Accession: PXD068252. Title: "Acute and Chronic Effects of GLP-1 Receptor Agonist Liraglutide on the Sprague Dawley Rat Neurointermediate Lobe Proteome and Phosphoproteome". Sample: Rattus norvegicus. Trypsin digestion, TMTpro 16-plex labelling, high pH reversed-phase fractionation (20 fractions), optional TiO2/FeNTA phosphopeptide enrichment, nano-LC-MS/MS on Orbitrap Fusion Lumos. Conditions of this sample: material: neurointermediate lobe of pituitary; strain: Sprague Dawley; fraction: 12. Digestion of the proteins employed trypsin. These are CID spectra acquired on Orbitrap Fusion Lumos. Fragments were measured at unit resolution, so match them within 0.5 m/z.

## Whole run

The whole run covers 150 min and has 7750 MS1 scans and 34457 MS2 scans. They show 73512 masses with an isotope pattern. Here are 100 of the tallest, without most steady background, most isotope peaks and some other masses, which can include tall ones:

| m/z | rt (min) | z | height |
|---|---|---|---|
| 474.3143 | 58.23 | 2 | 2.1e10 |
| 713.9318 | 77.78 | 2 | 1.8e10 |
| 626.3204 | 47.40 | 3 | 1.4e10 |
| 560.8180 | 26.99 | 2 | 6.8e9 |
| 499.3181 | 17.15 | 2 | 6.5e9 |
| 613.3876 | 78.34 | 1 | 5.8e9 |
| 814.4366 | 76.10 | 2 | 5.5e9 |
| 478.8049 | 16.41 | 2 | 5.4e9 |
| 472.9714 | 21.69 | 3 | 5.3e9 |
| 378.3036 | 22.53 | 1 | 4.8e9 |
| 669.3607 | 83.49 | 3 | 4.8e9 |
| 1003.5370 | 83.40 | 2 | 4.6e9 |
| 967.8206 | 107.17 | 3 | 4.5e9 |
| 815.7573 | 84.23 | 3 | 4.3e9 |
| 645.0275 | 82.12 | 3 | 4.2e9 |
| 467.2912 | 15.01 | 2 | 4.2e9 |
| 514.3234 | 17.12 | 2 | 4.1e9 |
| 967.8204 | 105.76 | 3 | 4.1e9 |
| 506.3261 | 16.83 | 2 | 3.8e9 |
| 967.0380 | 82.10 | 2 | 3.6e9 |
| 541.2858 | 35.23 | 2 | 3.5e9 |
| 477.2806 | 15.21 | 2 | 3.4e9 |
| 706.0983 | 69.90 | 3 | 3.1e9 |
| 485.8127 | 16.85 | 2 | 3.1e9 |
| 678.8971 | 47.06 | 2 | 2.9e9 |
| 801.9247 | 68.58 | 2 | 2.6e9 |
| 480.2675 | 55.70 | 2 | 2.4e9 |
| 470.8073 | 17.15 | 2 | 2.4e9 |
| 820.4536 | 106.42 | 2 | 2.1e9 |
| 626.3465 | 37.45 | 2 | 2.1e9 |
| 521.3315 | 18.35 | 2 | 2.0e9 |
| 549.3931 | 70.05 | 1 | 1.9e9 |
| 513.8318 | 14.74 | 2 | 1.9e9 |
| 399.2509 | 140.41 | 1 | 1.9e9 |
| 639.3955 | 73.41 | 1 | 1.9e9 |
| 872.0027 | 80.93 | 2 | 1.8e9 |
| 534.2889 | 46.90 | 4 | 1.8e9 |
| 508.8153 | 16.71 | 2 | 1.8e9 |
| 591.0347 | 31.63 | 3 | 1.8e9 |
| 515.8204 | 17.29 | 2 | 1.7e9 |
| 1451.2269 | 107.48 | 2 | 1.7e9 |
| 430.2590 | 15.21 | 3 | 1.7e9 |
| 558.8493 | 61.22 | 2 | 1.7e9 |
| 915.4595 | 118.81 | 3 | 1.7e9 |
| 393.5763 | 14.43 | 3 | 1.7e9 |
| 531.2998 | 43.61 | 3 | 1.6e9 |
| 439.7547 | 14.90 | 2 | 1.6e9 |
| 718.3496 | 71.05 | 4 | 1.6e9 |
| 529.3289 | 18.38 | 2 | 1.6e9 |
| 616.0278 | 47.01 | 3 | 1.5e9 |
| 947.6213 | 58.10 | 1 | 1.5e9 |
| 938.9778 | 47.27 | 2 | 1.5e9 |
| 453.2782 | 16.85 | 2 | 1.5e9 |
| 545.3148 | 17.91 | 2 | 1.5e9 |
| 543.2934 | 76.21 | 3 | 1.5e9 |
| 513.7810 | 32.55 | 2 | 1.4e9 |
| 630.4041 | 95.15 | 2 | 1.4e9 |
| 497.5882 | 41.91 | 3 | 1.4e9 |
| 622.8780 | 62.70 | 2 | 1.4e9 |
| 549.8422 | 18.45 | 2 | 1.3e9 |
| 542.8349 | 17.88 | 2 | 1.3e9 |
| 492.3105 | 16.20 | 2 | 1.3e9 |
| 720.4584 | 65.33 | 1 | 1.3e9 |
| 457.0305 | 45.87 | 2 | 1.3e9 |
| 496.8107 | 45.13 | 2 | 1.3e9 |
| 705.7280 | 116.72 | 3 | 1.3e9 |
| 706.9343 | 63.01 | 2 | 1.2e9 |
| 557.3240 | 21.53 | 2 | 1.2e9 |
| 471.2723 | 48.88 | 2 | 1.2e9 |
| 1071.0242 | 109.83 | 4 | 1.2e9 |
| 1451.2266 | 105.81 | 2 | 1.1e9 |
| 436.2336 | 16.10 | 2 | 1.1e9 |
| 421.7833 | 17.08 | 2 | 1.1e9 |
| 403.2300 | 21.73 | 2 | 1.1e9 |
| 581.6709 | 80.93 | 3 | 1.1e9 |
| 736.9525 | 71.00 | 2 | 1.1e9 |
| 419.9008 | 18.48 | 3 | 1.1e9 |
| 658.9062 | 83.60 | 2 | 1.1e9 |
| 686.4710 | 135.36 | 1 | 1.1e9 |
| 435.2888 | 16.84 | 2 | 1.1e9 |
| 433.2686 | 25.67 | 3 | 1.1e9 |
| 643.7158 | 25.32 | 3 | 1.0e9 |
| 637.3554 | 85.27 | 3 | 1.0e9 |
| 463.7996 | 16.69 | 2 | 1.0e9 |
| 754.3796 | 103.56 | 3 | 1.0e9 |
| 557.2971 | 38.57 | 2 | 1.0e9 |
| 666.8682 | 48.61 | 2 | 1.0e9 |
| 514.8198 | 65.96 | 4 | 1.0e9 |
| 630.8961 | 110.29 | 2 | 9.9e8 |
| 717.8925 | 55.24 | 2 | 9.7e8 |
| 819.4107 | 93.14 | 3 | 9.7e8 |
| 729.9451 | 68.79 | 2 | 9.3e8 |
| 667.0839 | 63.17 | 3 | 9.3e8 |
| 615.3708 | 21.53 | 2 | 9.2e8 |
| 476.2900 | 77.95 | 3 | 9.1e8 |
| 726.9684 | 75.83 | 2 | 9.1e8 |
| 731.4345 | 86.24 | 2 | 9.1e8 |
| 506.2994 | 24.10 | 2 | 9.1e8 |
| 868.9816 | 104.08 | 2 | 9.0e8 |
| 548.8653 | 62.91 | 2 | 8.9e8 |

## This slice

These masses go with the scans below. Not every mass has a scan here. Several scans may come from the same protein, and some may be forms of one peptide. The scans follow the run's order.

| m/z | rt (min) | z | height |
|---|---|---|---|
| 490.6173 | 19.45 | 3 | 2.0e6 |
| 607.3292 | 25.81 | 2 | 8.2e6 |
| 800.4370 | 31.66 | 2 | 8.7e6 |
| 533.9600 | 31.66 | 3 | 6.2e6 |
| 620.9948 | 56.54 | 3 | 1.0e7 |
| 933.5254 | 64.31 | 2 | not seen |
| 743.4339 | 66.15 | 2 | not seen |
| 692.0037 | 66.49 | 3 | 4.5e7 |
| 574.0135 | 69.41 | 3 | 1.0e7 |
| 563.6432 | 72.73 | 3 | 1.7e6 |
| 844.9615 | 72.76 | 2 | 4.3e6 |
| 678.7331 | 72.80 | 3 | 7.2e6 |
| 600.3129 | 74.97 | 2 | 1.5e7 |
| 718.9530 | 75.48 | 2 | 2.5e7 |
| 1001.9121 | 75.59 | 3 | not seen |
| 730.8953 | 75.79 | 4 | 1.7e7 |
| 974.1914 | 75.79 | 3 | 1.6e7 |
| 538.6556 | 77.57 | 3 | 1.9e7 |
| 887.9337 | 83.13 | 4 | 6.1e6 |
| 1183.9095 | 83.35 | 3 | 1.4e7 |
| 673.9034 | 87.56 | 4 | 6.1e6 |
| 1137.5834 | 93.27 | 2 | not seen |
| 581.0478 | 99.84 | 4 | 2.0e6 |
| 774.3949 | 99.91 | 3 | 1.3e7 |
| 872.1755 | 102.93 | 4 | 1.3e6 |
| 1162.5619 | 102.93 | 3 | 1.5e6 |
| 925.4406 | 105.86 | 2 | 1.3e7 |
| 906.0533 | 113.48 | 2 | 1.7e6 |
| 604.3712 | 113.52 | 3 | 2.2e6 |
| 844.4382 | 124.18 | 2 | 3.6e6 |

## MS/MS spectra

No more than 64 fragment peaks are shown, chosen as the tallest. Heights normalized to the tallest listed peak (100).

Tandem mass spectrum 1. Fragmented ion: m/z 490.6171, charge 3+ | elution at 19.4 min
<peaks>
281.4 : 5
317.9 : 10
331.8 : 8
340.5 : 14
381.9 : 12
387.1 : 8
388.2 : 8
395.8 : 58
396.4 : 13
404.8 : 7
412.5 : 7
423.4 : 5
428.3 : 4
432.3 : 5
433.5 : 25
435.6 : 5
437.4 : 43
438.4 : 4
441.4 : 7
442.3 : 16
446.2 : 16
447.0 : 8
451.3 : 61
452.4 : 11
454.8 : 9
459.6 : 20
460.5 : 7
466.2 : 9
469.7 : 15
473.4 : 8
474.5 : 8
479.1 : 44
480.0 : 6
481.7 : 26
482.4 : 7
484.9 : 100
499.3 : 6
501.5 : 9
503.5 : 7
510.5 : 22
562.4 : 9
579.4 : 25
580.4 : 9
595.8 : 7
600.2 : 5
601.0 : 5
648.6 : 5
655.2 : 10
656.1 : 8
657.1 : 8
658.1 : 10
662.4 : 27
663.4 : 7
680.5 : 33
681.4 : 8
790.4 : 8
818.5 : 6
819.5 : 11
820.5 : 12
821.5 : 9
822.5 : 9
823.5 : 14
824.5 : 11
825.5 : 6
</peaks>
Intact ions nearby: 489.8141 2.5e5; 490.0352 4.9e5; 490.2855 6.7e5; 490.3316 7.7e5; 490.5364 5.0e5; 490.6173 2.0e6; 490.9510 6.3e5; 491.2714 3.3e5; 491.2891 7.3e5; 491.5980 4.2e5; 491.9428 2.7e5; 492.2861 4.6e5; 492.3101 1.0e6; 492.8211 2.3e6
Plausible peptides: {"[+304.2071]-HGYQTQK[+304.2071]": "high, 99%"}
From: Arylsulfatase K (Arsk, Q32KJ2)
Interpreted peaks: 451.3 [y1] | 579.4 [y2] | 680.5 [y3] | 404.8 [y4^2+] | 442.3 [b1] | 499.3 [b2] | 662.4 [b3] | 790.4 [b4] | 395.8 [b4^2+] | 446.2 [b5^2+] | 510.5 [b6^2+] | 437.4 [b5-H2O^2+] | 484.9 [p-H2O^3+] | 452.4 [y1 isotope] | 580.4 [y2 isotope] | 681.4 [y3 isotope]

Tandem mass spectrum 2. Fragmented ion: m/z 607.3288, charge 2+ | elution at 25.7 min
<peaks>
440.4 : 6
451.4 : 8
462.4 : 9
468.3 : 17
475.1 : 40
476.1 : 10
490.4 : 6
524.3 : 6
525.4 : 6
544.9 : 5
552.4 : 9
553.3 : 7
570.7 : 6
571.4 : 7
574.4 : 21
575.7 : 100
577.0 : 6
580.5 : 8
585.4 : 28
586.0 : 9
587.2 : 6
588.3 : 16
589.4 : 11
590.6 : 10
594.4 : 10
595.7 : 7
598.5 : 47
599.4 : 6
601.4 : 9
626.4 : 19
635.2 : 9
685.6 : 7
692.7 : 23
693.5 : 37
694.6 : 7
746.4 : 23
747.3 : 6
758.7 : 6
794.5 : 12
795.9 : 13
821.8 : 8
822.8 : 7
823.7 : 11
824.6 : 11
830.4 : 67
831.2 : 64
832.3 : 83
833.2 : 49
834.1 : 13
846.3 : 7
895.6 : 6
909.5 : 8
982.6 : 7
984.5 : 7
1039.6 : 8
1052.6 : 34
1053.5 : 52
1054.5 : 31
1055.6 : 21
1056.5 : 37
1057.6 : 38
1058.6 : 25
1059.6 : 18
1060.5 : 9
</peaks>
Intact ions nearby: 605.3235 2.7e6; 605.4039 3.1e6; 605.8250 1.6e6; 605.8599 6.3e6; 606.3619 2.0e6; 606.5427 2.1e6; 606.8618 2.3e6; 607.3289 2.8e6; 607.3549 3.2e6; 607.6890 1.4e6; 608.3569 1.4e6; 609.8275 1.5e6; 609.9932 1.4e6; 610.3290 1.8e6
Plausible peptides: {"[+304.2071]-YGTPATSGR": "fairly high, 90%"}
From: Sodium/hydrogen exchanger (Slc9a7, A0ABK0LXD6)
Interpreted peaks: 588.3 [y6] | 746.4 [y8] | 468.3 [b1] | 525.4 [b2] | 626.4 [b3] | 794.5 [b5] | 895.6 [b6] | 982.6 [b7] | 1039.6 [b8] | 571.4 [y6-NH3] | 440.4 [a1] | 598.5 [p-H2O^2+] | 747.3 [y8 isotope]

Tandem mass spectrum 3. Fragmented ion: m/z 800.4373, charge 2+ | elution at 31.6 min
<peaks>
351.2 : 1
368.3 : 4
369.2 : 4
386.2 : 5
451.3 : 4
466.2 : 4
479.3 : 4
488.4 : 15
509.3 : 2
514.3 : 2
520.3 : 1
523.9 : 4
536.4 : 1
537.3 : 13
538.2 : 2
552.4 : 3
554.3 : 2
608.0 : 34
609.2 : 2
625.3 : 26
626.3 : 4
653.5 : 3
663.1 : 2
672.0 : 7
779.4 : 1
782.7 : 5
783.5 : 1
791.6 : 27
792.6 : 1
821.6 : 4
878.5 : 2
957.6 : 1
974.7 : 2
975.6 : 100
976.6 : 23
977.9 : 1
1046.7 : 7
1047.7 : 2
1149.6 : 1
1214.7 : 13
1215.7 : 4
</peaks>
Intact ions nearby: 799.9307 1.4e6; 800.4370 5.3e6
Plausible peptides: {"QEQPAAPGPATTK[+304.2071]": "high, 99%"}
From: Cell cycle exit and neuronal differentiation protein 1 (Cend1, Q5FVI4)
Interpreted peaks: 451.3 [y1] | 552.4 [y2] | 653.5 [y3] | 821.6 [y5] | 878.5 [y6] | 975.6 [y7] | 488.4 [y7^2+] | 1046.7 [y8] | 523.9 [y8^2+] | 1214.7 [y10] | 608.0 [y10^2+] | 672.0 [y11^2+] | 386.2 [b3] | 554.3 [b5] | 625.3 [b6] | 779.4 [b8] | 1149.6 [b12] | 957.6 [y7-H2O] | 479.3 [y7-H2O^2+] | 663.1 [y11-H2O^2+] | 368.3 [b3-H2O] | 466.2 [b4-NH3] | 537.3 [b5-NH3] | 791.6 [p-H2O^2+] | 538.2 [b5-NH3 isotope] | 626.3 [b6 isotope] | 976.6 [y7 isotope] | 1047.7 [y8 isotope] | 1215.7 [y10 isotope]

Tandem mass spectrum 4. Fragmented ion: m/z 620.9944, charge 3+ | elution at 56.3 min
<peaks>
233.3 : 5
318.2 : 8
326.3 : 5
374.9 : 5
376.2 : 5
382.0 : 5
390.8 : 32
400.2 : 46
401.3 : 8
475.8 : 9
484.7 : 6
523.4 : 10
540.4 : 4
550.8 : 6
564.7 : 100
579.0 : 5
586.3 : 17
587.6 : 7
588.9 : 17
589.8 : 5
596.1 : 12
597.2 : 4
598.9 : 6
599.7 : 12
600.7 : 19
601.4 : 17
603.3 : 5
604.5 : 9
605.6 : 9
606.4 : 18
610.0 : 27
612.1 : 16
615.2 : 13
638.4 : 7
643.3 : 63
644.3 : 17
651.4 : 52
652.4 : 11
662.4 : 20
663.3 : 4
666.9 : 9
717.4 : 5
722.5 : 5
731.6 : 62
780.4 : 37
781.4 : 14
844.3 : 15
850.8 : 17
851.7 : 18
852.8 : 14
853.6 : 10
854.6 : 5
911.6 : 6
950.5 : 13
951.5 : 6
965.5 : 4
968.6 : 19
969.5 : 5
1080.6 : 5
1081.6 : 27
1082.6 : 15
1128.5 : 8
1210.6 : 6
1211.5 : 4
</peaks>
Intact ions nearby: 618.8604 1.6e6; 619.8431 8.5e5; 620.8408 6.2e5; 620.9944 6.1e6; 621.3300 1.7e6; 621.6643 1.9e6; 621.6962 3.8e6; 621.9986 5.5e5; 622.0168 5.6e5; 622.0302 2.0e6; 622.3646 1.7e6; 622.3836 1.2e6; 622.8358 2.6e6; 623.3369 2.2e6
Plausible peptides: {"[+304.2071]-AFQPYGLHGGEPGAR": "high, 99%"}
From: 5-oxoprolinase (Oplah, P97608)
Interpreted peaks: 400.2 [y4] | 586.3 [y6] | 643.3 [y7] | 780.4 [y8] | 390.8 [y8^2+] | 950.5 [y10] | 475.8 [y10^2+] | 1210.6 [y12] | 605.6 [y12^2+] | 376.2 [b1] | 523.4 [b2] | 651.4 [b3] | 911.6 [b5] | 968.6 [b6] | 1081.6 [b7] | 610.0 [b8^2+] | 638.4 [b9^2+] | 666.9 [b10^2+] | 731.6 [b11^2+] | 844.3 [b14^2+] | 722.5 [b11-H2O^2+] | 615.2 [p-H2O^3+] | 401.3 [y4 isotope] | 644.3 [y7 isotope] | 652.4 [b3 isotope] | 781.4 [y8 isotope] | 969.5 [b6 isotope] | 1082.6 [b7 isotope] | 1211.5 [y12 isotope]

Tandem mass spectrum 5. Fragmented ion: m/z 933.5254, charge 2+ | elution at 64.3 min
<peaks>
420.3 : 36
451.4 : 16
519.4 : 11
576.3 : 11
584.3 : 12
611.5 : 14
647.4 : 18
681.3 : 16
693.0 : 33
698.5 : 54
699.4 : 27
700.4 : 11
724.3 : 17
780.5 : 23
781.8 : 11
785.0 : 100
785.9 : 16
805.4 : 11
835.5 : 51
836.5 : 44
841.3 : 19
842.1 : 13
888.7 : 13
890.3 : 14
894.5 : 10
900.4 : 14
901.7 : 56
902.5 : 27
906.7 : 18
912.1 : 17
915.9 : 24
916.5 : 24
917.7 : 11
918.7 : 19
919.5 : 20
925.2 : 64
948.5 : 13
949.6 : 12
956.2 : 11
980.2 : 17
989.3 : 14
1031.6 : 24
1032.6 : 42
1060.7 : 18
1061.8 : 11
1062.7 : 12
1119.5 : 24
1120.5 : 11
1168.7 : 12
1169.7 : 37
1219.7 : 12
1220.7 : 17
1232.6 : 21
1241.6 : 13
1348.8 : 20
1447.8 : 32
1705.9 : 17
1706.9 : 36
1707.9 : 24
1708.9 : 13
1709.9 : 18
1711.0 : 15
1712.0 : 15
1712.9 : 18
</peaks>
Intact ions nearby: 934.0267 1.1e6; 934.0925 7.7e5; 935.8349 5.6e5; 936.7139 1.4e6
Plausible peptides: {"[+304.2071]-DVGAGTLLHSC[+57.0215]K[+304.2071]": "high, 99%"}
From: Cytosolic non-specific dipeptidase (Cndp2, Q6Q0N1)
Interpreted peaks: 451.4 [y1] | 611.5 [y2] | 698.5 [y3] | 835.5 [y4] | 948.5 [y5] | 1219.7 [y8] | 724.3 [y11^2+] | 420.3 [b1] | 519.4 [b2] | 576.3 [b3] | 647.4 [b4] | 805.4 [b6] | 918.7 [b7] | 1031.6 [b8] | 1168.7 [b9] | 699.4 [y3 isotope]

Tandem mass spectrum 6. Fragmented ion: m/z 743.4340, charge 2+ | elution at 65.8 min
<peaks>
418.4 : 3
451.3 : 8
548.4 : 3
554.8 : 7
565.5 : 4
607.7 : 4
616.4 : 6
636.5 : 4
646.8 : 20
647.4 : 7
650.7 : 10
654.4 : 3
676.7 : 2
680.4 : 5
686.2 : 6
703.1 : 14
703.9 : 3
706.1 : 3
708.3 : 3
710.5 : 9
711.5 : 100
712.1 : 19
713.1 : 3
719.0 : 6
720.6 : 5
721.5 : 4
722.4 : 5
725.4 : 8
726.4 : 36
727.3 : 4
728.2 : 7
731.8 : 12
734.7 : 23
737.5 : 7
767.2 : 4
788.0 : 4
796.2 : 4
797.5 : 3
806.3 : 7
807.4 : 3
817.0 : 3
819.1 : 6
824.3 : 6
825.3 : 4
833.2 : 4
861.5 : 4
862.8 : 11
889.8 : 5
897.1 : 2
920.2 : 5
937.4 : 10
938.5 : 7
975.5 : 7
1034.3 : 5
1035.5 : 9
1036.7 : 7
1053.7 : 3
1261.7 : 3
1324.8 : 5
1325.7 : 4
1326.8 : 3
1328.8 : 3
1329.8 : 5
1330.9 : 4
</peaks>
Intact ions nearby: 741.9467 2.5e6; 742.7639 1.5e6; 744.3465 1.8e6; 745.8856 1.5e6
Plausible peptides: unassigned

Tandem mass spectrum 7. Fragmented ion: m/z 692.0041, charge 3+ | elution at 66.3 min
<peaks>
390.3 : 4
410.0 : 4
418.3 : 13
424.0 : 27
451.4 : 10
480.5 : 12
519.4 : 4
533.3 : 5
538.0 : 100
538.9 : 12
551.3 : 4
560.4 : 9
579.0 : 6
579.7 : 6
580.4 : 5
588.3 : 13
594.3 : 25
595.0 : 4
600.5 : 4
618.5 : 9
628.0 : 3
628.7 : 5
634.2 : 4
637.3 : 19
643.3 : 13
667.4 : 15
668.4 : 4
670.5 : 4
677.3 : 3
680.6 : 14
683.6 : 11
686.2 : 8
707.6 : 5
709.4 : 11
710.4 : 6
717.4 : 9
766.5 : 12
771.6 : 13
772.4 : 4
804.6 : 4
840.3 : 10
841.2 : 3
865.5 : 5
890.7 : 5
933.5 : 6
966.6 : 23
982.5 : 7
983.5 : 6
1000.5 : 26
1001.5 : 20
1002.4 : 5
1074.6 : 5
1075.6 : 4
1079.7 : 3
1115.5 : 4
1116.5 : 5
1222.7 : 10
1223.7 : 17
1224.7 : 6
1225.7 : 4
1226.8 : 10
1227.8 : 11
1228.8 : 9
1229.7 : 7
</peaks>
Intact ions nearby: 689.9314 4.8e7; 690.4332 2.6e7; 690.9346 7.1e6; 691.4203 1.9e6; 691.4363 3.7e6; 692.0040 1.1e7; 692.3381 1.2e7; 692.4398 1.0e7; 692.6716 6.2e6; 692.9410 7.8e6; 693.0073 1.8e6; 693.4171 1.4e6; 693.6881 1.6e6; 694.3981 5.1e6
Plausible peptides: {"[+304.2071]-QFEHLDPQNQHTFE": "high, 99%"}
From: Nucleobindin-1 (Nucb1, Q63083)
Interpreted peaks: 533.3 [y4] | 1000.5 [y8] | 1115.5 [y9] | 683.6 [y11^2+] | 580.4 [b2] | 709.4 [b3] | 424.0 [b4^2+] | 480.5 [b5^2+] | 1074.6 [b6] | 538.0 [b6^2+] | 707.6 [b9^2+] | 771.6 [b10^2+] | 840.3 [b11^2+] | 560.4 [b11^3+] | 890.7 [b12^2+] | 594.3 [b12^3+] | 643.3 [y5-H2O or b13^3+] | 686.2 [p-H2O^3+] | 710.4 [b3 isotope] | 1001.5 [y8 isotope] | 1075.6 [b6 isotope]

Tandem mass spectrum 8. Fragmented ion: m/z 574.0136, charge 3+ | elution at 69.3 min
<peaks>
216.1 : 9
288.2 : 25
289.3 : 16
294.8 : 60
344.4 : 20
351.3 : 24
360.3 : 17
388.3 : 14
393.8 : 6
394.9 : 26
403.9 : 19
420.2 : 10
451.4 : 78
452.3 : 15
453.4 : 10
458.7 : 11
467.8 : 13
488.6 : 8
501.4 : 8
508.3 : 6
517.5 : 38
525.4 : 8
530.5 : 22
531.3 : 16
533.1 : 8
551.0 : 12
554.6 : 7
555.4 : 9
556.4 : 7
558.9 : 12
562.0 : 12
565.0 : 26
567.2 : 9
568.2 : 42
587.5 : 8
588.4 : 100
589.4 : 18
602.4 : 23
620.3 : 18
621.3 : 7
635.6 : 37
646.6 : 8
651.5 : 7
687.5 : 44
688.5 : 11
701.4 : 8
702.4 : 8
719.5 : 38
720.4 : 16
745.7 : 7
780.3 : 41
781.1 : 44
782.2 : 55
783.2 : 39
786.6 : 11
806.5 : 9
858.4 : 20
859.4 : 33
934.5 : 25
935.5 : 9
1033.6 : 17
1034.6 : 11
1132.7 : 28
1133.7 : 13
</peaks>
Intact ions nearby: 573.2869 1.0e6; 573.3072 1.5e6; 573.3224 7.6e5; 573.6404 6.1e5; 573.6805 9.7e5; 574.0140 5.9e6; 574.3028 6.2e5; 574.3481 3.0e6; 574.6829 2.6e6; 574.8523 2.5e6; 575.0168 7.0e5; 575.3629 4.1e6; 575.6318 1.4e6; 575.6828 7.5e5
Plausible peptides: {"[+304.2071]-DLSVSQVVHK[+304.2071]": "high, 99%"}
From: Serpin family A member 3M (Serpina3m, F1LR92)
Interpreted peaks: 451.4 [y1] | 588.4 [y2] | 294.8 [y2^2+] | 687.5 [y3] | 344.4 [y3^2+] | 786.6 [y4] | 393.8 [y4^2+] | 501.4 [y6^2+] | 551.0 [y7^2+] | 420.2 [b1] | 620.3 [b3] | 719.5 [b4] | 806.5 [b5] | 403.9 [b5^2+] | 934.5 [b6] | 467.8 [b6^2+] | 1033.6 [b7] | 517.5 [b7^2+] | 1132.7 [b8] | 635.6 [b9^2+] | 602.4 [b3-H2O] | 701.4 [b4-H2O] | 394.9 [b5-H2O^2+] | 458.7 [b6-H2O^2+] | 508.3 [b7-H2O^2+] | 568.2 [p-H2O^3+] | 452.3 [y1 isotope] | 589.4 [y2 isotope] | 621.3 [b3 isotope] | 688.5 [y3 isotope] | 720.4 [b4 isotope] | 935.5 [b6 isotope] | 1034.6 [b7 isotope] | 1133.7 [b8 isotope]

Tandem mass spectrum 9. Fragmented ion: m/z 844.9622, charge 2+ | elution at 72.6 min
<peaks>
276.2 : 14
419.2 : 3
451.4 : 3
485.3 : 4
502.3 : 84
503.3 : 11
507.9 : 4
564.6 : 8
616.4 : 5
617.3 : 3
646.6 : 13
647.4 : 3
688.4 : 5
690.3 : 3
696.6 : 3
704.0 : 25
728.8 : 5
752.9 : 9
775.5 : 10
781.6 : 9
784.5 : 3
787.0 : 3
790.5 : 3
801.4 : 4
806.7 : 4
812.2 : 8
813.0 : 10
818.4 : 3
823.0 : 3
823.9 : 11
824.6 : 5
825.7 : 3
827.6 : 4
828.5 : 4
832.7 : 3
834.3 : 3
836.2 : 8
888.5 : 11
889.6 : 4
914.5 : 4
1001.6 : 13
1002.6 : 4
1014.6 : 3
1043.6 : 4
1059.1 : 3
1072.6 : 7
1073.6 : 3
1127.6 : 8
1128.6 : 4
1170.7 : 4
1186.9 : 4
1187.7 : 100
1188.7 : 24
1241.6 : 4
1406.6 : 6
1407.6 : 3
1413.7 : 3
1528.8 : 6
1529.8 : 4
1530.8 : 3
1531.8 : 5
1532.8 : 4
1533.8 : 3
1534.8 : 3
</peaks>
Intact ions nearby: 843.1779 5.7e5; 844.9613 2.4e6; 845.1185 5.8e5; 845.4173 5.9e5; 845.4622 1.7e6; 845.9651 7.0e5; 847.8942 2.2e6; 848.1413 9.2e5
Plausible peptides: {"[+304.2071]-NQVELIADPETR": "high, 99%"}
From: Polynucleotide kinase 3'-phosphatase (Pnkp, A0A0G2JUH4)
Interpreted peaks: 276.2 [y2] | 502.3 [y4] | 617.3 [y5] | 688.4 [y6] | 801.4 [y7] | 914.5 [y8] | 1043.6 [y9] | 419.2 [b1] | 646.6 [b3] | 775.5 [b4] | 888.5 [b5] | 1001.6 [b6] | 1072.6 [b7] | 1187.7 [b8] | 1413.7 [b10] | 485.3 [y4-NH3] | 1170.7 [b8-NH3] | 836.2 [p-H2O^2+] | 503.3 [y4 isotope] | 647.4 [b3 isotope] | 889.6 [b5 isotope] | 1002.6 [b6 isotope] | 1073.6 [b7 isotope] | 1188.7 [b8 isotope]

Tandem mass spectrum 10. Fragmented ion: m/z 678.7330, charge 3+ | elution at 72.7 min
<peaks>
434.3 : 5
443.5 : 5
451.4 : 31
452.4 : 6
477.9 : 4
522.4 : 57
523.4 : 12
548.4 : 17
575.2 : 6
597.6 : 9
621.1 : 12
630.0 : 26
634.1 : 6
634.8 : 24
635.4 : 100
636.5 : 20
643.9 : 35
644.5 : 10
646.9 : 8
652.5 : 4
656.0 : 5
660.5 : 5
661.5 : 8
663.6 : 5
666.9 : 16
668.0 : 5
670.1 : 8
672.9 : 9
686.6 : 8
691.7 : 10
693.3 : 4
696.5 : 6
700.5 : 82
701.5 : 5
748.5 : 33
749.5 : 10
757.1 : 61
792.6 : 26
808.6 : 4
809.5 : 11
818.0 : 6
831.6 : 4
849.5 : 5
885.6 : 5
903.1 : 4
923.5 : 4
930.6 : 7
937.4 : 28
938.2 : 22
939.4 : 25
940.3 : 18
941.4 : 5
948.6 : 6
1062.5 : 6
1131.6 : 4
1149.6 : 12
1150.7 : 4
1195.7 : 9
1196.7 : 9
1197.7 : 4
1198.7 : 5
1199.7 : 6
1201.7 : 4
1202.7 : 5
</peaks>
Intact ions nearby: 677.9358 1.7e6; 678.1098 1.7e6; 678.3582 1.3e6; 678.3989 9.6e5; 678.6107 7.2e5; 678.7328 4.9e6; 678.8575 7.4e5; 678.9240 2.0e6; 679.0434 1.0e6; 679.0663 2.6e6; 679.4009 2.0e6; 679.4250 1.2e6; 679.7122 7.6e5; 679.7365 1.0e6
Plausible peptides: {"[+304.2071]-NTDLTVNSHLIAK[+304.2071]": "high, 99%"}
From: Protein SON (Son, F1MAQ7)
Interpreted peaks: 451.4 [y1] | 522.4 [y2] | 635.4 [y3] | 885.6 [y5] | 443.5 [y5^2+] | 808.6 [y12^2+] | 849.5 [b5] | 948.6 [b6] | 1062.5 [b7] | 1149.6 [b8] | 757.1 [b11^2+] | 792.6 [b12^2+] | 434.3 [y1-NH3] | 477.9 [y6-H2O^2+] | 831.6 [b5-H2O] | 643.9 [b9^2+ or y9^2+] | 691.7 [y10-H2O^2+ or b10-H2O^2+] | 700.5 [y10^2+ or b10^2+] | 748.5 [y4 or b4] | 672.9 [p-H2O^3+] | 452.4 [y1 isotope] | 523.4 [y2 isotope] | 636.5 [y3 isotope] | 1150.7 [b8 isotope]

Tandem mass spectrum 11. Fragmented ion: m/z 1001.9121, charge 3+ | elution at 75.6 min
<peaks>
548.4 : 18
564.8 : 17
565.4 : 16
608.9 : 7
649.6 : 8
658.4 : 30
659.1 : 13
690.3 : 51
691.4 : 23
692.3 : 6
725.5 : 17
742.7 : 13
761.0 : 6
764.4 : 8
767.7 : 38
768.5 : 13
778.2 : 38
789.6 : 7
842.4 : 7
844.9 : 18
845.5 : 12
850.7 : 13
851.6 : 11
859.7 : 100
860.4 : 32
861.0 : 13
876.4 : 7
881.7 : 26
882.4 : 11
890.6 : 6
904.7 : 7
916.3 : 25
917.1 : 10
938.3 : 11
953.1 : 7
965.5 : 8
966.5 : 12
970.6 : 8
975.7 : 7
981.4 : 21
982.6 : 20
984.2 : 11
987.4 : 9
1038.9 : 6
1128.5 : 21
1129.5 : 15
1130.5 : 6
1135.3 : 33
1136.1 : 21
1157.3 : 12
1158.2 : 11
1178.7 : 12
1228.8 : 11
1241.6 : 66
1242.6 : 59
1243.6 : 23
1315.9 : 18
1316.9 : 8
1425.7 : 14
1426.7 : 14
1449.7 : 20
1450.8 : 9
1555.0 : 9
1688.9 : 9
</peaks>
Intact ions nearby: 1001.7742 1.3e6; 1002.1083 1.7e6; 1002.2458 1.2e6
Plausible peptides: {"[+304.2071]-LK[+304.2071]PAPTVPAAPSSPDTTSEPK[+304.2071]": "fairly high, 90%"}
From: Cell cycle exit and neuronal differentiation protein 1 (Cend1, Q5FVI4)
Interpreted peaks: 548.4 [y2] | 764.4 [y4] | 966.5 [y6] | 1178.7 [y8] | 1449.7 [y11] | 725.5 [y11^2+] | 761.0 [y12^2+] | 1688.9 [y14] | 844.9 [y14^2+] | 850.7 [b2] | 608.9 [b6^2+] | 1315.9 [b7] | 658.4 [b7^2+] | 742.7 [b9^2+] | 1555.0 [b10] | 778.2 [b10^2+] | 1228.8 [b19^2+] | 861.0 [b12-H2O^2+] | 904.7 [b13-H2O^2+] | 953.1 [b14-H2O^2+] | 1316.9 [b7 isotope] | 1450.8 [y11 isotope]

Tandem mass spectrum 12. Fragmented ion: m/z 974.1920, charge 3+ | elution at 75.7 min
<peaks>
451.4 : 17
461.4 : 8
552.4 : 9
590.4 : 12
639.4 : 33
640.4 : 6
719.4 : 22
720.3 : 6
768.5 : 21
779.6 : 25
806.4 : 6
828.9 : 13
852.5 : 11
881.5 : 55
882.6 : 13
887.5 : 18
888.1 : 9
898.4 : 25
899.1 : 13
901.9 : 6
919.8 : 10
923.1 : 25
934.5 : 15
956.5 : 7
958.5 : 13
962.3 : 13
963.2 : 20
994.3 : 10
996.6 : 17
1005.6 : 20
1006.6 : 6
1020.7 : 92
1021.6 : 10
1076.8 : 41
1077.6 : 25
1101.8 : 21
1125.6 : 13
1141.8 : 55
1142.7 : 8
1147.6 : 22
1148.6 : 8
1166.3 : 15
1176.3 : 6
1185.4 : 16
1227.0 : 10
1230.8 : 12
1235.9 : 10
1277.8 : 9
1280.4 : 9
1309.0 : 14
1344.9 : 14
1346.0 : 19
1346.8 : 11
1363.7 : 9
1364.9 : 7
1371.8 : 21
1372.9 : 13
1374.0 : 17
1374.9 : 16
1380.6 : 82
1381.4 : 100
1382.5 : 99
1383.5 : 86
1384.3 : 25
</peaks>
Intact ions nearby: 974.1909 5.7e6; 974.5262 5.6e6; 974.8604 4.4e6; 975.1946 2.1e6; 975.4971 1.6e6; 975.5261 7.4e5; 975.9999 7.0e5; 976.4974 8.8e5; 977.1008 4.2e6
Plausible peptides: {"[+304.2071]-GVEESQAAASEK[+304.2071]EDLESTK[+304.2071]": "high, 99%"}
From: GOLD domain-containing protein (Tmed8, A0ABK0M1P8)
Interpreted peaks: 451.4 [y1] | 552.4 [y2] | 639.4 [y3] | 768.5 [y4] | 881.5 [y5] | 996.6 [y6] | 1125.6 [y7] | 779.6 [y8^2+] | 887.5 [y10^2+] | 923.1 [y11^2+] | 958.5 [y12^2+] | 994.3 [y13^2+] | 1101.8 [y15^2+] | 1166.3 [y16^2+] | 1230.8 [y17^2+] | 1280.4 [y18^2+] | 461.4 [b2] | 590.4 [b3] | 719.4 [b4] | 806.4 [b5] | 934.5 [b6] | 1005.6 [b7] | 1147.6 [b9] | 1363.7 [b11] | 898.4 [b12^2+] | 963.2 [b13^2+] | 1020.7 [b14^2+] | 1141.8 [b16^2+] | 1185.4 [b17^2+] | 1235.9 [b18^2+] | 1176.3 [b17-H2O^2+] | 1076.8 [b8 or b15^2+] | 640.4 [y3 isotope] | 720.3 [b4 isotope] | 882.6 [y5 isotope] | 1006.6 [b7 isotope] | 1148.6 [b9 isotope]

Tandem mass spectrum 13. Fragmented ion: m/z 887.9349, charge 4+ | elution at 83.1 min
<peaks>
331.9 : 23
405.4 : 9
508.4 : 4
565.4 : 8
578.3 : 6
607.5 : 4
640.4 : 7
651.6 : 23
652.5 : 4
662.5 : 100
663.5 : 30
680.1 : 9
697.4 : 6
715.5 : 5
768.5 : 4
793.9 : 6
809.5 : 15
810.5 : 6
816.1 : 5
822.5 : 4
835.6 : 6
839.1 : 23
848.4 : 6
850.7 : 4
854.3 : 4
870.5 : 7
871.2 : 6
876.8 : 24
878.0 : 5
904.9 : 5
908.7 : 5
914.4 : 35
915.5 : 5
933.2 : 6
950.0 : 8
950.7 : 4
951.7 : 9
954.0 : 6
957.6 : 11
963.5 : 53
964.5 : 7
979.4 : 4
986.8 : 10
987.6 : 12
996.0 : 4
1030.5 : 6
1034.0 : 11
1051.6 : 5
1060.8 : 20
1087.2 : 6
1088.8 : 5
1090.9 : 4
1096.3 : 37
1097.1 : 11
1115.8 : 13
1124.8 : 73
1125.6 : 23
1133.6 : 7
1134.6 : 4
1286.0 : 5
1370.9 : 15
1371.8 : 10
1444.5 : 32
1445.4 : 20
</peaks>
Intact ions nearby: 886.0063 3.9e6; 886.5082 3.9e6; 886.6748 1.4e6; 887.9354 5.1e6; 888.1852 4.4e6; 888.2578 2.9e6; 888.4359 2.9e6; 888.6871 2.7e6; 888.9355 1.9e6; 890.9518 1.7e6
Plausible peptides: {"[+304.2071]-GELEHSQQEEDGEEAM[+15.9949]AGPPQGLFPGGK[+304.2071]": "high, 99%"}
From: Chromogranin-A (Chga, P10354)
Interpreted peaks: 508.4 [y2] | 565.4 [y3] | 662.5 [y4] | 331.9 [y4^2+] | 809.5 [y5] | 405.4 [y5^2+] | 651.6 [y10^2+] | 680.1 [y11^2+] | 870.5 [b5] | 957.6 [b6] | 607.5 [b8^2+] | 793.9 [b11^2+] | 822.5 [b12^2+] | 951.7 [b14^2+] | 986.8 [b15^2+] | 1060.8 [b16^2+] | 1096.3 [b17^2+] | 1124.8 [b18^2+] | 1370.9 [b23^2+] | 1444.5 [b24^2+] | 1051.6 [b16-H2O^2+] | 1115.8 [b18-H2O^2+] | 663.5 [y4 isotope] | 810.5 [y5 isotope]

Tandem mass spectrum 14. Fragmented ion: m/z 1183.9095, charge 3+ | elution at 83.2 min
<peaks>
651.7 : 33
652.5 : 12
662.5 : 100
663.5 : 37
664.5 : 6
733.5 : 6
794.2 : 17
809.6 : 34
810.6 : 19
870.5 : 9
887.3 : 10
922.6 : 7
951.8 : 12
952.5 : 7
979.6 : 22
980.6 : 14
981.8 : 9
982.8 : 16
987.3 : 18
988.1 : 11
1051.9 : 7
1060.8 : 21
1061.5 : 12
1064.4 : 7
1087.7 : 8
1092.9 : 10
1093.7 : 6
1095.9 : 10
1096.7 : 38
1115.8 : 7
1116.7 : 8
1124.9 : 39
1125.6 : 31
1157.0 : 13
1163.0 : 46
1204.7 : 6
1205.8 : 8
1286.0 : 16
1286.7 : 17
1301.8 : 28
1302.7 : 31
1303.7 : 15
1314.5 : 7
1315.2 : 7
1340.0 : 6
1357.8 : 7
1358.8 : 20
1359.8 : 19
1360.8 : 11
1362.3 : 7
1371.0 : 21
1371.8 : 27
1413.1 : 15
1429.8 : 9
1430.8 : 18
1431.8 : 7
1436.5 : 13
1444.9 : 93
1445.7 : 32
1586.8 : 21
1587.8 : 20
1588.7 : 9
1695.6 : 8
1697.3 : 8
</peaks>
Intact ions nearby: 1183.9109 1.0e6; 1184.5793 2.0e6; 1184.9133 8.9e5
Plausible peptides: {"[+304.2071]-GELEHSQQ[+0.9840]EEDGEEAM[+15.9949]AGPPQGLFPGGK[+304.2071]": "low, 45%", "[+304.2071]-GELEHSQ[+0.9840]QEEDGEEAM[+15.9949]AGPPQGLFPGGK[+304.2071]": "low, 45%"}
The site of the modification is ambiguous.
From: Chromogranin-A (Chga, P10354)
Interpreted peaks (best match): 662.5 [y4] | 809.6 [y5] | 922.6 [y6] | 979.6 [y7] | 1204.7 [y9] | 1301.8 [y10] | 651.7 [y10^2+] | 1358.8 [y11] | 1429.8 [y12] | 733.5 [b4] | 870.5 [b5] | 1096.7 [b17^2+] | 1124.9 [b18^2+] | 1286.0 [b21^2+] | 1314.5 [b22^2+] | 1371.0 [b23^2+] | 1444.9 [b24^2+] | 1087.7 [b17-H2O^2+] | 1362.3 [b23-H2O^2+] | 663.5 [y4 isotope] | 810.6 [y5 isotope] | 980.6 [y7 isotope] | 1359.8 [y11 isotope]

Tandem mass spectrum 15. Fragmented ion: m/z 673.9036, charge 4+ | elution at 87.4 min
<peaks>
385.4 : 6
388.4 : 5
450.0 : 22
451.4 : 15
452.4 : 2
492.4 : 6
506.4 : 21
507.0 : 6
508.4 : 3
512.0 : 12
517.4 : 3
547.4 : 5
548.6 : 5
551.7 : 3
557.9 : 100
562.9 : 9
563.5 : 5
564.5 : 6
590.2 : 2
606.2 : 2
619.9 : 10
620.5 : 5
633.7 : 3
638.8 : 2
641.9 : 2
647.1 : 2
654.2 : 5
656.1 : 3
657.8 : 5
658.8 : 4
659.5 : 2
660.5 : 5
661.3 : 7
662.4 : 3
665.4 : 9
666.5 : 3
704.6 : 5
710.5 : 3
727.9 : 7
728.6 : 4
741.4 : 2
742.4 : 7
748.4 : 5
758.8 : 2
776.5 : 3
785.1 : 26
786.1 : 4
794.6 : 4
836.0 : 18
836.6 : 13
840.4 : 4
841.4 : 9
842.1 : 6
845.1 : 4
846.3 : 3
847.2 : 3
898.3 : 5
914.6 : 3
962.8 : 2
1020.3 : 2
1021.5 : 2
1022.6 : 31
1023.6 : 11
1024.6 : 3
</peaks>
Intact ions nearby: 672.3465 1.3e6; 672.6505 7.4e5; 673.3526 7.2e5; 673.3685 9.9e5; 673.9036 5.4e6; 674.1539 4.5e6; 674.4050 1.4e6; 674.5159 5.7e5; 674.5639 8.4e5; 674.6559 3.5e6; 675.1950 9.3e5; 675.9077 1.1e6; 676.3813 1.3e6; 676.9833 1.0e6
Plausible peptides: {"[+304.2071]-VLHDEILNK[+304.2071]PMETLK[+304.2071]": "high, 99%"}
From: UDP-N-acetylglucosamine transporter (Slc35a3, Q6AXR5)
Interpreted peaks: 451.4 [y1] | 564.5 [y2] | 665.4 [y3] | 794.6 [y4] | 1022.6 [y6] | 512.0 [y6^2+] | 785.1 [y8^2+] | 841.4 [y9^2+] | 517.4 [b2] | 450.0 [b5^2+] | 506.4 [b6^2+] | 562.9 [b7^2+] | 619.9 [b8^2+] | 836.0 [b9^2+] | 557.9 [b9^3+] | 452.4 [y1 isotope] | 666.5 [y3 isotope] | 1023.6 [y6 isotope]

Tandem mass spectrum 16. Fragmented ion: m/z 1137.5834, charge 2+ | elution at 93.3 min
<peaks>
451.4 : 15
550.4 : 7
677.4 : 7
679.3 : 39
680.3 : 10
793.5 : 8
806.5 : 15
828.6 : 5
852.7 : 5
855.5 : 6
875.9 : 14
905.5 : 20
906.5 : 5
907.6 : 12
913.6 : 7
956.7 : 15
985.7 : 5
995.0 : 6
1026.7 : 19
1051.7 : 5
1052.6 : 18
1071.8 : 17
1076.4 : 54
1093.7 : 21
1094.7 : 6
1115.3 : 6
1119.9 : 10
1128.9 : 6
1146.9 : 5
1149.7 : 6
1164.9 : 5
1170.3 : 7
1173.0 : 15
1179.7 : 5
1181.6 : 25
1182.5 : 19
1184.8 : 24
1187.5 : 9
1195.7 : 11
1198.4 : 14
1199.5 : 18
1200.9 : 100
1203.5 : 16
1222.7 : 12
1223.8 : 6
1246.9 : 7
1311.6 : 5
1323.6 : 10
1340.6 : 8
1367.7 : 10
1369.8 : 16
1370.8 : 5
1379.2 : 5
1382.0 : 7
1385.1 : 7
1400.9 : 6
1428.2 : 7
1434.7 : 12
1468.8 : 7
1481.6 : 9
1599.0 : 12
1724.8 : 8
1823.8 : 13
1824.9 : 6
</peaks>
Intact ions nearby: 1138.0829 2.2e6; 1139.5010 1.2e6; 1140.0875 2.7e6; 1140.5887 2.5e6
Plausible peptides: {"[+304.2071]-NEEEVFEWNNEVK[+304.2071]": "high, 99%"}
From: Alpha-aminoadipic semialdehyde dehydrogenase (Aldh7a1, Q64057)
Interpreted peaks: 451.4 [y1] | 550.4 [y2] | 679.3 [y3] | 793.5 [y4] | 907.6 [y5] | 1093.7 [y6] | 1222.7 [y7] | 1369.8 [y8] | 1468.8 [y9] | 677.4 [b3] | 806.5 [b4] | 905.5 [b5] | 1052.6 [b6] | 1181.6 [b7] | 1367.7 [b8] | 1481.6 [b9] | 1724.8 [b11] | 1823.8 [b12] | 1128.9 [p-H2O^2+] | 680.3 [y3 isotope] | 906.5 [b5 isotope] | 1094.7 [y6 isotope] | 1182.5 [b7 isotope] | 1223.8 [y7 isotope] | 1370.8 [y8 isotope] | 1824.9 [b12 isotope]

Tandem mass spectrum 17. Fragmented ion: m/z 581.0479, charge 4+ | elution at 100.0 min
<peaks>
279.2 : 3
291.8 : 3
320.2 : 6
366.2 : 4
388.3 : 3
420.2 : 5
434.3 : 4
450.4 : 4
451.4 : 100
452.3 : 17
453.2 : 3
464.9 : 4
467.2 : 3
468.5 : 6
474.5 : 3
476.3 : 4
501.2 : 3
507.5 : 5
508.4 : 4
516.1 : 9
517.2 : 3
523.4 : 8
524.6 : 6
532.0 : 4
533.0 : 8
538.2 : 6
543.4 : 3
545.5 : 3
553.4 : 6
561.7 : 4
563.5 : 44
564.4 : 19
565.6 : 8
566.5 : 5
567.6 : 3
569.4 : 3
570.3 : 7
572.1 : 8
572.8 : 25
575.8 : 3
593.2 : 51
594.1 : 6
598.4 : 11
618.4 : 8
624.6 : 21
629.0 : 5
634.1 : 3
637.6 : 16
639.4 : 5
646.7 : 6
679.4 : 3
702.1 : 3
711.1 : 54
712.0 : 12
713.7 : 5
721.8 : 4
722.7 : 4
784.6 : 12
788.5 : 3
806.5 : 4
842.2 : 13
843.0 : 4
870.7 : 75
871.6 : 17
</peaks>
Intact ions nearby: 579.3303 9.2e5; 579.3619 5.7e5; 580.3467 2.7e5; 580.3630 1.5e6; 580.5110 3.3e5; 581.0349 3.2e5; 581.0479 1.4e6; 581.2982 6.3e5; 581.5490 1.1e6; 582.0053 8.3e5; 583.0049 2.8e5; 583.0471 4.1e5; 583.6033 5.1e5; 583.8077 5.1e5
Plausible peptides: {"[+304.2071]-DPPHNNFFFFDGMK[+304.2071]": "high, 99%"}
From: SUMO-activating enzyme subunit 1 (Sae1, Q6AXQ0)
Interpreted peaks: 451.4 [y1] | 639.4 [y3] | 598.4 [y7^2+] | 420.2 [b1] | 563.5 [b7^2+] | 637.6 [b8^2+] | 711.1 [b9^2+] | 784.6 [b10^2+] | 842.2 [b11^2+] | 870.7 [b12^2+] | 452.3 [y1 isotope]

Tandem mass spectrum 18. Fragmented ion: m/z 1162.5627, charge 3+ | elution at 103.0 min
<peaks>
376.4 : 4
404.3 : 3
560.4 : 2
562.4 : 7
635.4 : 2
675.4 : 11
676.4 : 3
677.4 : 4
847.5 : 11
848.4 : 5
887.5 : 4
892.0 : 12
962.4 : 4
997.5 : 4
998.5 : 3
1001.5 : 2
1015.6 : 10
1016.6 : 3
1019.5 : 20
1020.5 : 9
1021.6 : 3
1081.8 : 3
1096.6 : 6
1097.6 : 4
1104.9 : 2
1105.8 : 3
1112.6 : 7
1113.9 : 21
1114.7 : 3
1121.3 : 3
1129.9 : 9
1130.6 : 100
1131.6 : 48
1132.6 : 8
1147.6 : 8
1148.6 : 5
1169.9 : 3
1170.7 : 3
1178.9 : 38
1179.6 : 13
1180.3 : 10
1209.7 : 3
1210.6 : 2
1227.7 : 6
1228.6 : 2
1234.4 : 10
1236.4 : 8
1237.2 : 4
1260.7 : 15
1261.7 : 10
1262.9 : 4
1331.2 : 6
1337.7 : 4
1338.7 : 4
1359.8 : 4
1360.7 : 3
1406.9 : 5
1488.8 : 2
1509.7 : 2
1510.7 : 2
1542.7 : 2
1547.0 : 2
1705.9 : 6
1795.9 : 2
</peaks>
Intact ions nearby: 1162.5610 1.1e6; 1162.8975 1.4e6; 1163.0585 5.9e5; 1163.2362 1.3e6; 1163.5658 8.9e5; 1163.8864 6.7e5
Plausible peptides: {"[+304.2071]-VGVDPDQDPPPNNDSFQVLQGDGLDSVGGSR": "high, 99%"}
From: Sodium/hydrogen exchanger (Slc9a7, A0ABK0LXD6)
Interpreted peaks: 562.4 [y6] | 677.4 [y7] | 847.5 [y9] | 962.4 [y10] | 1019.5 [y11] | 1147.6 [y12] | 1260.7 [y13] | 1359.8 [y14] | 1081.8 [y21^2+] | 1129.9 [y22^2+] | 1178.9 [y23^2+] | 1236.4 [y24^2+] | 404.3 [b1] | 560.4 [b3] | 675.4 [b4] | 887.5 [b6] | 1015.6 [b7] | 1130.6 [b8] | 1227.7 [b9] | 1113.9 [b18^2+] | 1234.4 [b20^2+] | 1001.5 [y11-H2O] | 997.5 [b7-H2O] | 1112.6 [b8-H2O] | 1209.7 [b9-H2O] | 676.4 [b4 isotope] | 848.4 [y9 isotope] | 1016.6 [b7 isotope] | 1020.5 [y11 isotope] | 1131.6 [b8 isotope] | 1148.6 [y12 isotope] | 1228.6 [b9 isotope] | 1261.7 [y13 isotope] | 1360.7 [y14 isotope]

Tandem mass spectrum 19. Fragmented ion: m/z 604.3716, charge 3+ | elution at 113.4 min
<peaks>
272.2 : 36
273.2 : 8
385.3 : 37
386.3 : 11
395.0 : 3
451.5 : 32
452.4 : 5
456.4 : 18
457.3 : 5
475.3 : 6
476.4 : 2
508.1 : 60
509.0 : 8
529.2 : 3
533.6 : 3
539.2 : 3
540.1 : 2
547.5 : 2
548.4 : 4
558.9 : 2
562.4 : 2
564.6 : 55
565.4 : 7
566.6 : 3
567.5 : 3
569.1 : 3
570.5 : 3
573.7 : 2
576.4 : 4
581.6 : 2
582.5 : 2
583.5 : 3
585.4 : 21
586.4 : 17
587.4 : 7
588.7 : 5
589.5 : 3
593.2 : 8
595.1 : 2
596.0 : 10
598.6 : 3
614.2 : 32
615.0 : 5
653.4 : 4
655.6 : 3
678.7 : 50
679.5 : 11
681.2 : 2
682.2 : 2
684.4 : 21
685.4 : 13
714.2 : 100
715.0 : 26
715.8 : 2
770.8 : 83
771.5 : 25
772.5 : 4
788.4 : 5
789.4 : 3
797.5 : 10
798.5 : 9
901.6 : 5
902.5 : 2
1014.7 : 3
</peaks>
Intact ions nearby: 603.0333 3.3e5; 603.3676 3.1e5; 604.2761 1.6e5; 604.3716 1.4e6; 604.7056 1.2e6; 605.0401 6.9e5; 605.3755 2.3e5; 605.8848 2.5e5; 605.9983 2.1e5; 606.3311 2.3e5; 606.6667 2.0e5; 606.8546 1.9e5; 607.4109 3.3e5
Plausible peptides: {"[+304.2071]-AVPSELLLVEAIPR": "high, 99%"}
From: Acyl-CoA synthetase family member 3 (Acsf3, D3ZUX7)
Interpreted peaks: 272.2 [y2] | 385.3 [y3] | 456.4 [y4] | 585.4 [y5] | 684.4 [y6] | 797.5 [y7] | 475.3 [b2] | 788.4 [b5] | 901.6 [b6] | 451.5 [b6^2+] | 1014.7 [b7] | 508.1 [b7^2+] | 564.6 [b8^2+] | 614.2 [b9^2+] | 678.7 [b10^2+] | 714.2 [b11^2+] | 770.8 [b12^2+] | 386.3 [y3 isotope] | 476.4 [b2 isotope] | 789.4 [b5 isotope] | 902.5 [b6 isotope]

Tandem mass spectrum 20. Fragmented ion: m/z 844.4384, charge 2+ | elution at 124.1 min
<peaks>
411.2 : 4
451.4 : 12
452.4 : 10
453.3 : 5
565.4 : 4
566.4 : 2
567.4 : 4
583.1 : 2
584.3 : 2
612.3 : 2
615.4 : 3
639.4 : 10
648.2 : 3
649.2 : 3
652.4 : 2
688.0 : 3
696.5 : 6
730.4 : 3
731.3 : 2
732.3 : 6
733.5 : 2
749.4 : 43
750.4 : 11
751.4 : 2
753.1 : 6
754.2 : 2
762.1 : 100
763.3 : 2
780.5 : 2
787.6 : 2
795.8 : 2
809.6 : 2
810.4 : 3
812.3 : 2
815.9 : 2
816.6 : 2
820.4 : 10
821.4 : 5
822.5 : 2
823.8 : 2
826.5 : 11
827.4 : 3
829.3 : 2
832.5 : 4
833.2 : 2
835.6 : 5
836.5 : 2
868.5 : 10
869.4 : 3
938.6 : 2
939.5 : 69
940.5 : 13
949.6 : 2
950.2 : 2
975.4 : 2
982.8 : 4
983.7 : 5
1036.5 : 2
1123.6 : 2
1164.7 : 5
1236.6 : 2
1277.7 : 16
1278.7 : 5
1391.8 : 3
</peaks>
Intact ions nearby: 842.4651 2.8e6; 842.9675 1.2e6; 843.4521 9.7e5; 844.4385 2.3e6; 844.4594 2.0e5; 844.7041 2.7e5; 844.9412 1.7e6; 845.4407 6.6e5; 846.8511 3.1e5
Plausible peptides: {"[+304.2071]-FLSSEAPQINMF": "high, 99%"}
From: Acyl-CoA synthetase family member 3 (Acsf3, D3ZUX7)
Interpreted peaks: 411.2 [y3] | 749.4 [y6] | 820.4 [y7] | 1123.6 [y10] | 565.4 [b2] | 868.5 [b5] | 939.5 [b6] | 1164.7 [b8] | 1277.7 [b9] | 1391.8 [b10] | 732.3 [y6-NH3] | 835.6 [p-H2O^2+] | 733.5 [y6-NH3 isotope] | 750.4 [y6 isotope] | 821.4 [y7 isotope] | 869.4 [b5 isotope] | 940.5 [b6 isotope] | 1278.7 [b9 isotope]

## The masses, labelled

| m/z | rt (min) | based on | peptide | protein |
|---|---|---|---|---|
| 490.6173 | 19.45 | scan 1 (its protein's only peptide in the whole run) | [+304.2071]-HGYQTQK[+304.2071] | Arsk (rests on one peptide) |
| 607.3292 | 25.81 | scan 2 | [+304.2071]-YGTPATSGR | Slc9a7 |
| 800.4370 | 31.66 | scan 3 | QEQPAAPGPATTK[+304.2071] | Cend1 |
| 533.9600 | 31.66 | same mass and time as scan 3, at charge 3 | QEQPAAPGPATTK[+304.2071] | Cend1 |
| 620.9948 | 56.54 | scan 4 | [+304.2071]-AFQPYGLHGGEPGAR | Oplah |
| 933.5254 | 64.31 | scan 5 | [+304.2071]-DVGAGTLLHSC[+57.0215]K[+304.2071] | Cndp2 |
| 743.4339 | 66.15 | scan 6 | unlabelled | - |
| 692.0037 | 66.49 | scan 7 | [+304.2071]-QFEHLDPQNQHTFE | Nucb1 |
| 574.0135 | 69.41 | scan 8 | [+304.2071]-DLSVSQVVHK[+304.2071] | Serpina3m |
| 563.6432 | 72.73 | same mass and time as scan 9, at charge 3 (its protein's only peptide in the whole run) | [+304.2071]-NQVELIADPETR | Pnkp (rests on one peptide) |
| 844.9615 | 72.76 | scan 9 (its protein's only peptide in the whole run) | [+304.2071]-NQVELIADPETR | Pnkp (rests on one peptide) |
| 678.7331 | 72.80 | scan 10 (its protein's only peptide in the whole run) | [+304.2071]-NTDLTVNSHLIAK[+304.2071] | Son (rests on one peptide) |
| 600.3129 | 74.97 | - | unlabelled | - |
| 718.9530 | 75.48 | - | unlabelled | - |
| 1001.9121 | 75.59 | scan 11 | [+304.2071]-LK[+304.2071]PAPTVPAAPSSPDTTSEPK[+304.2071] | Cend1 |
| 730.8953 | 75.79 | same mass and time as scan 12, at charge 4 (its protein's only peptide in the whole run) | [+304.2071]-GVEESQAAASEK[+304.2071]EDLESTK[+304.2071] | Tmed8 (rests on one peptide) |
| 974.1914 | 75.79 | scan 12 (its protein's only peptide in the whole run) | [+304.2071]-GVEESQAAASEK[+304.2071]EDLESTK[+304.2071] | Tmed8 (rests on one peptide) |
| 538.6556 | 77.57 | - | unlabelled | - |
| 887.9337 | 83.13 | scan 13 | [+304.2071]-GELEHSQQEEDGEEAM[+15.9949]AGPPQGLFPGGK[+304.2071] | Chga |
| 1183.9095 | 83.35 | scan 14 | [+304.2071]-GELEHSQQ[+0.9840]EEDGEEAM[+15.9949]AGPPQGLFPGGK[+304.2071] (site uncertain) | Chga |
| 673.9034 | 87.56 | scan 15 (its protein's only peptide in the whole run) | [+304.2071]-VLHDEILNK[+304.2071]PMETLK[+304.2071] | Slc35a3 (rests on one peptide) |
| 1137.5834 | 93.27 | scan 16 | [+304.2071]-NEEEVFEWNNEVK[+304.2071] | Aldh7a1 |
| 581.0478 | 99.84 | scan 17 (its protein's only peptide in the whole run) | [+304.2071]-DPPHNNFFFFDGMK[+304.2071] | Sae1 (rests on one peptide) |
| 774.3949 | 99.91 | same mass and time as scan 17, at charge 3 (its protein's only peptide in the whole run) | [+304.2071]-DPPHNNFFFFDGMK[+304.2071] | Sae1 (rests on one peptide) |
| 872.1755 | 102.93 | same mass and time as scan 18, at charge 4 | [+304.2071]-VGVDPDQDPPPNNDSFQVLQGDGLDSVGGSR | Slc9a7 |
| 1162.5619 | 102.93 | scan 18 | [+304.2071]-VGVDPDQDPPPNNDSFQVLQGDGLDSVGGSR | Slc9a7 |
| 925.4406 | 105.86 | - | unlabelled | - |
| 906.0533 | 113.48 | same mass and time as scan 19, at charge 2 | [+304.2071]-AVPSELLLVEAIPR | Acsf3 |
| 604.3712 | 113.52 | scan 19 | [+304.2071]-AVPSELLLVEAIPR | Acsf3 |
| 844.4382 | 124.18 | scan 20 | [+304.2071]-FLSSEAPQINMF | Acsf3 |

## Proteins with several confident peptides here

- Scans 2 and 18: 2 peptides of Sodium/hydrogen exchanger (Slc9a7, A0ABK0LXD6). These scans cover residues 119-127 and 561-591 of its 727 residues.
- Scans 3 and 11: 2 peptides of Cell cycle exit and neuronal differentiation protein 1 (Cend1, Q5FVI4). These scans cover residues 49-61 and 78-98 of its 149 residues.
- Scans 19 and 20: 2 peptides of Acyl-CoA synthetase family member 3 (Acsf3, D3ZUX7). These scans cover residues 362-373 and 626-639 of its 666 residues.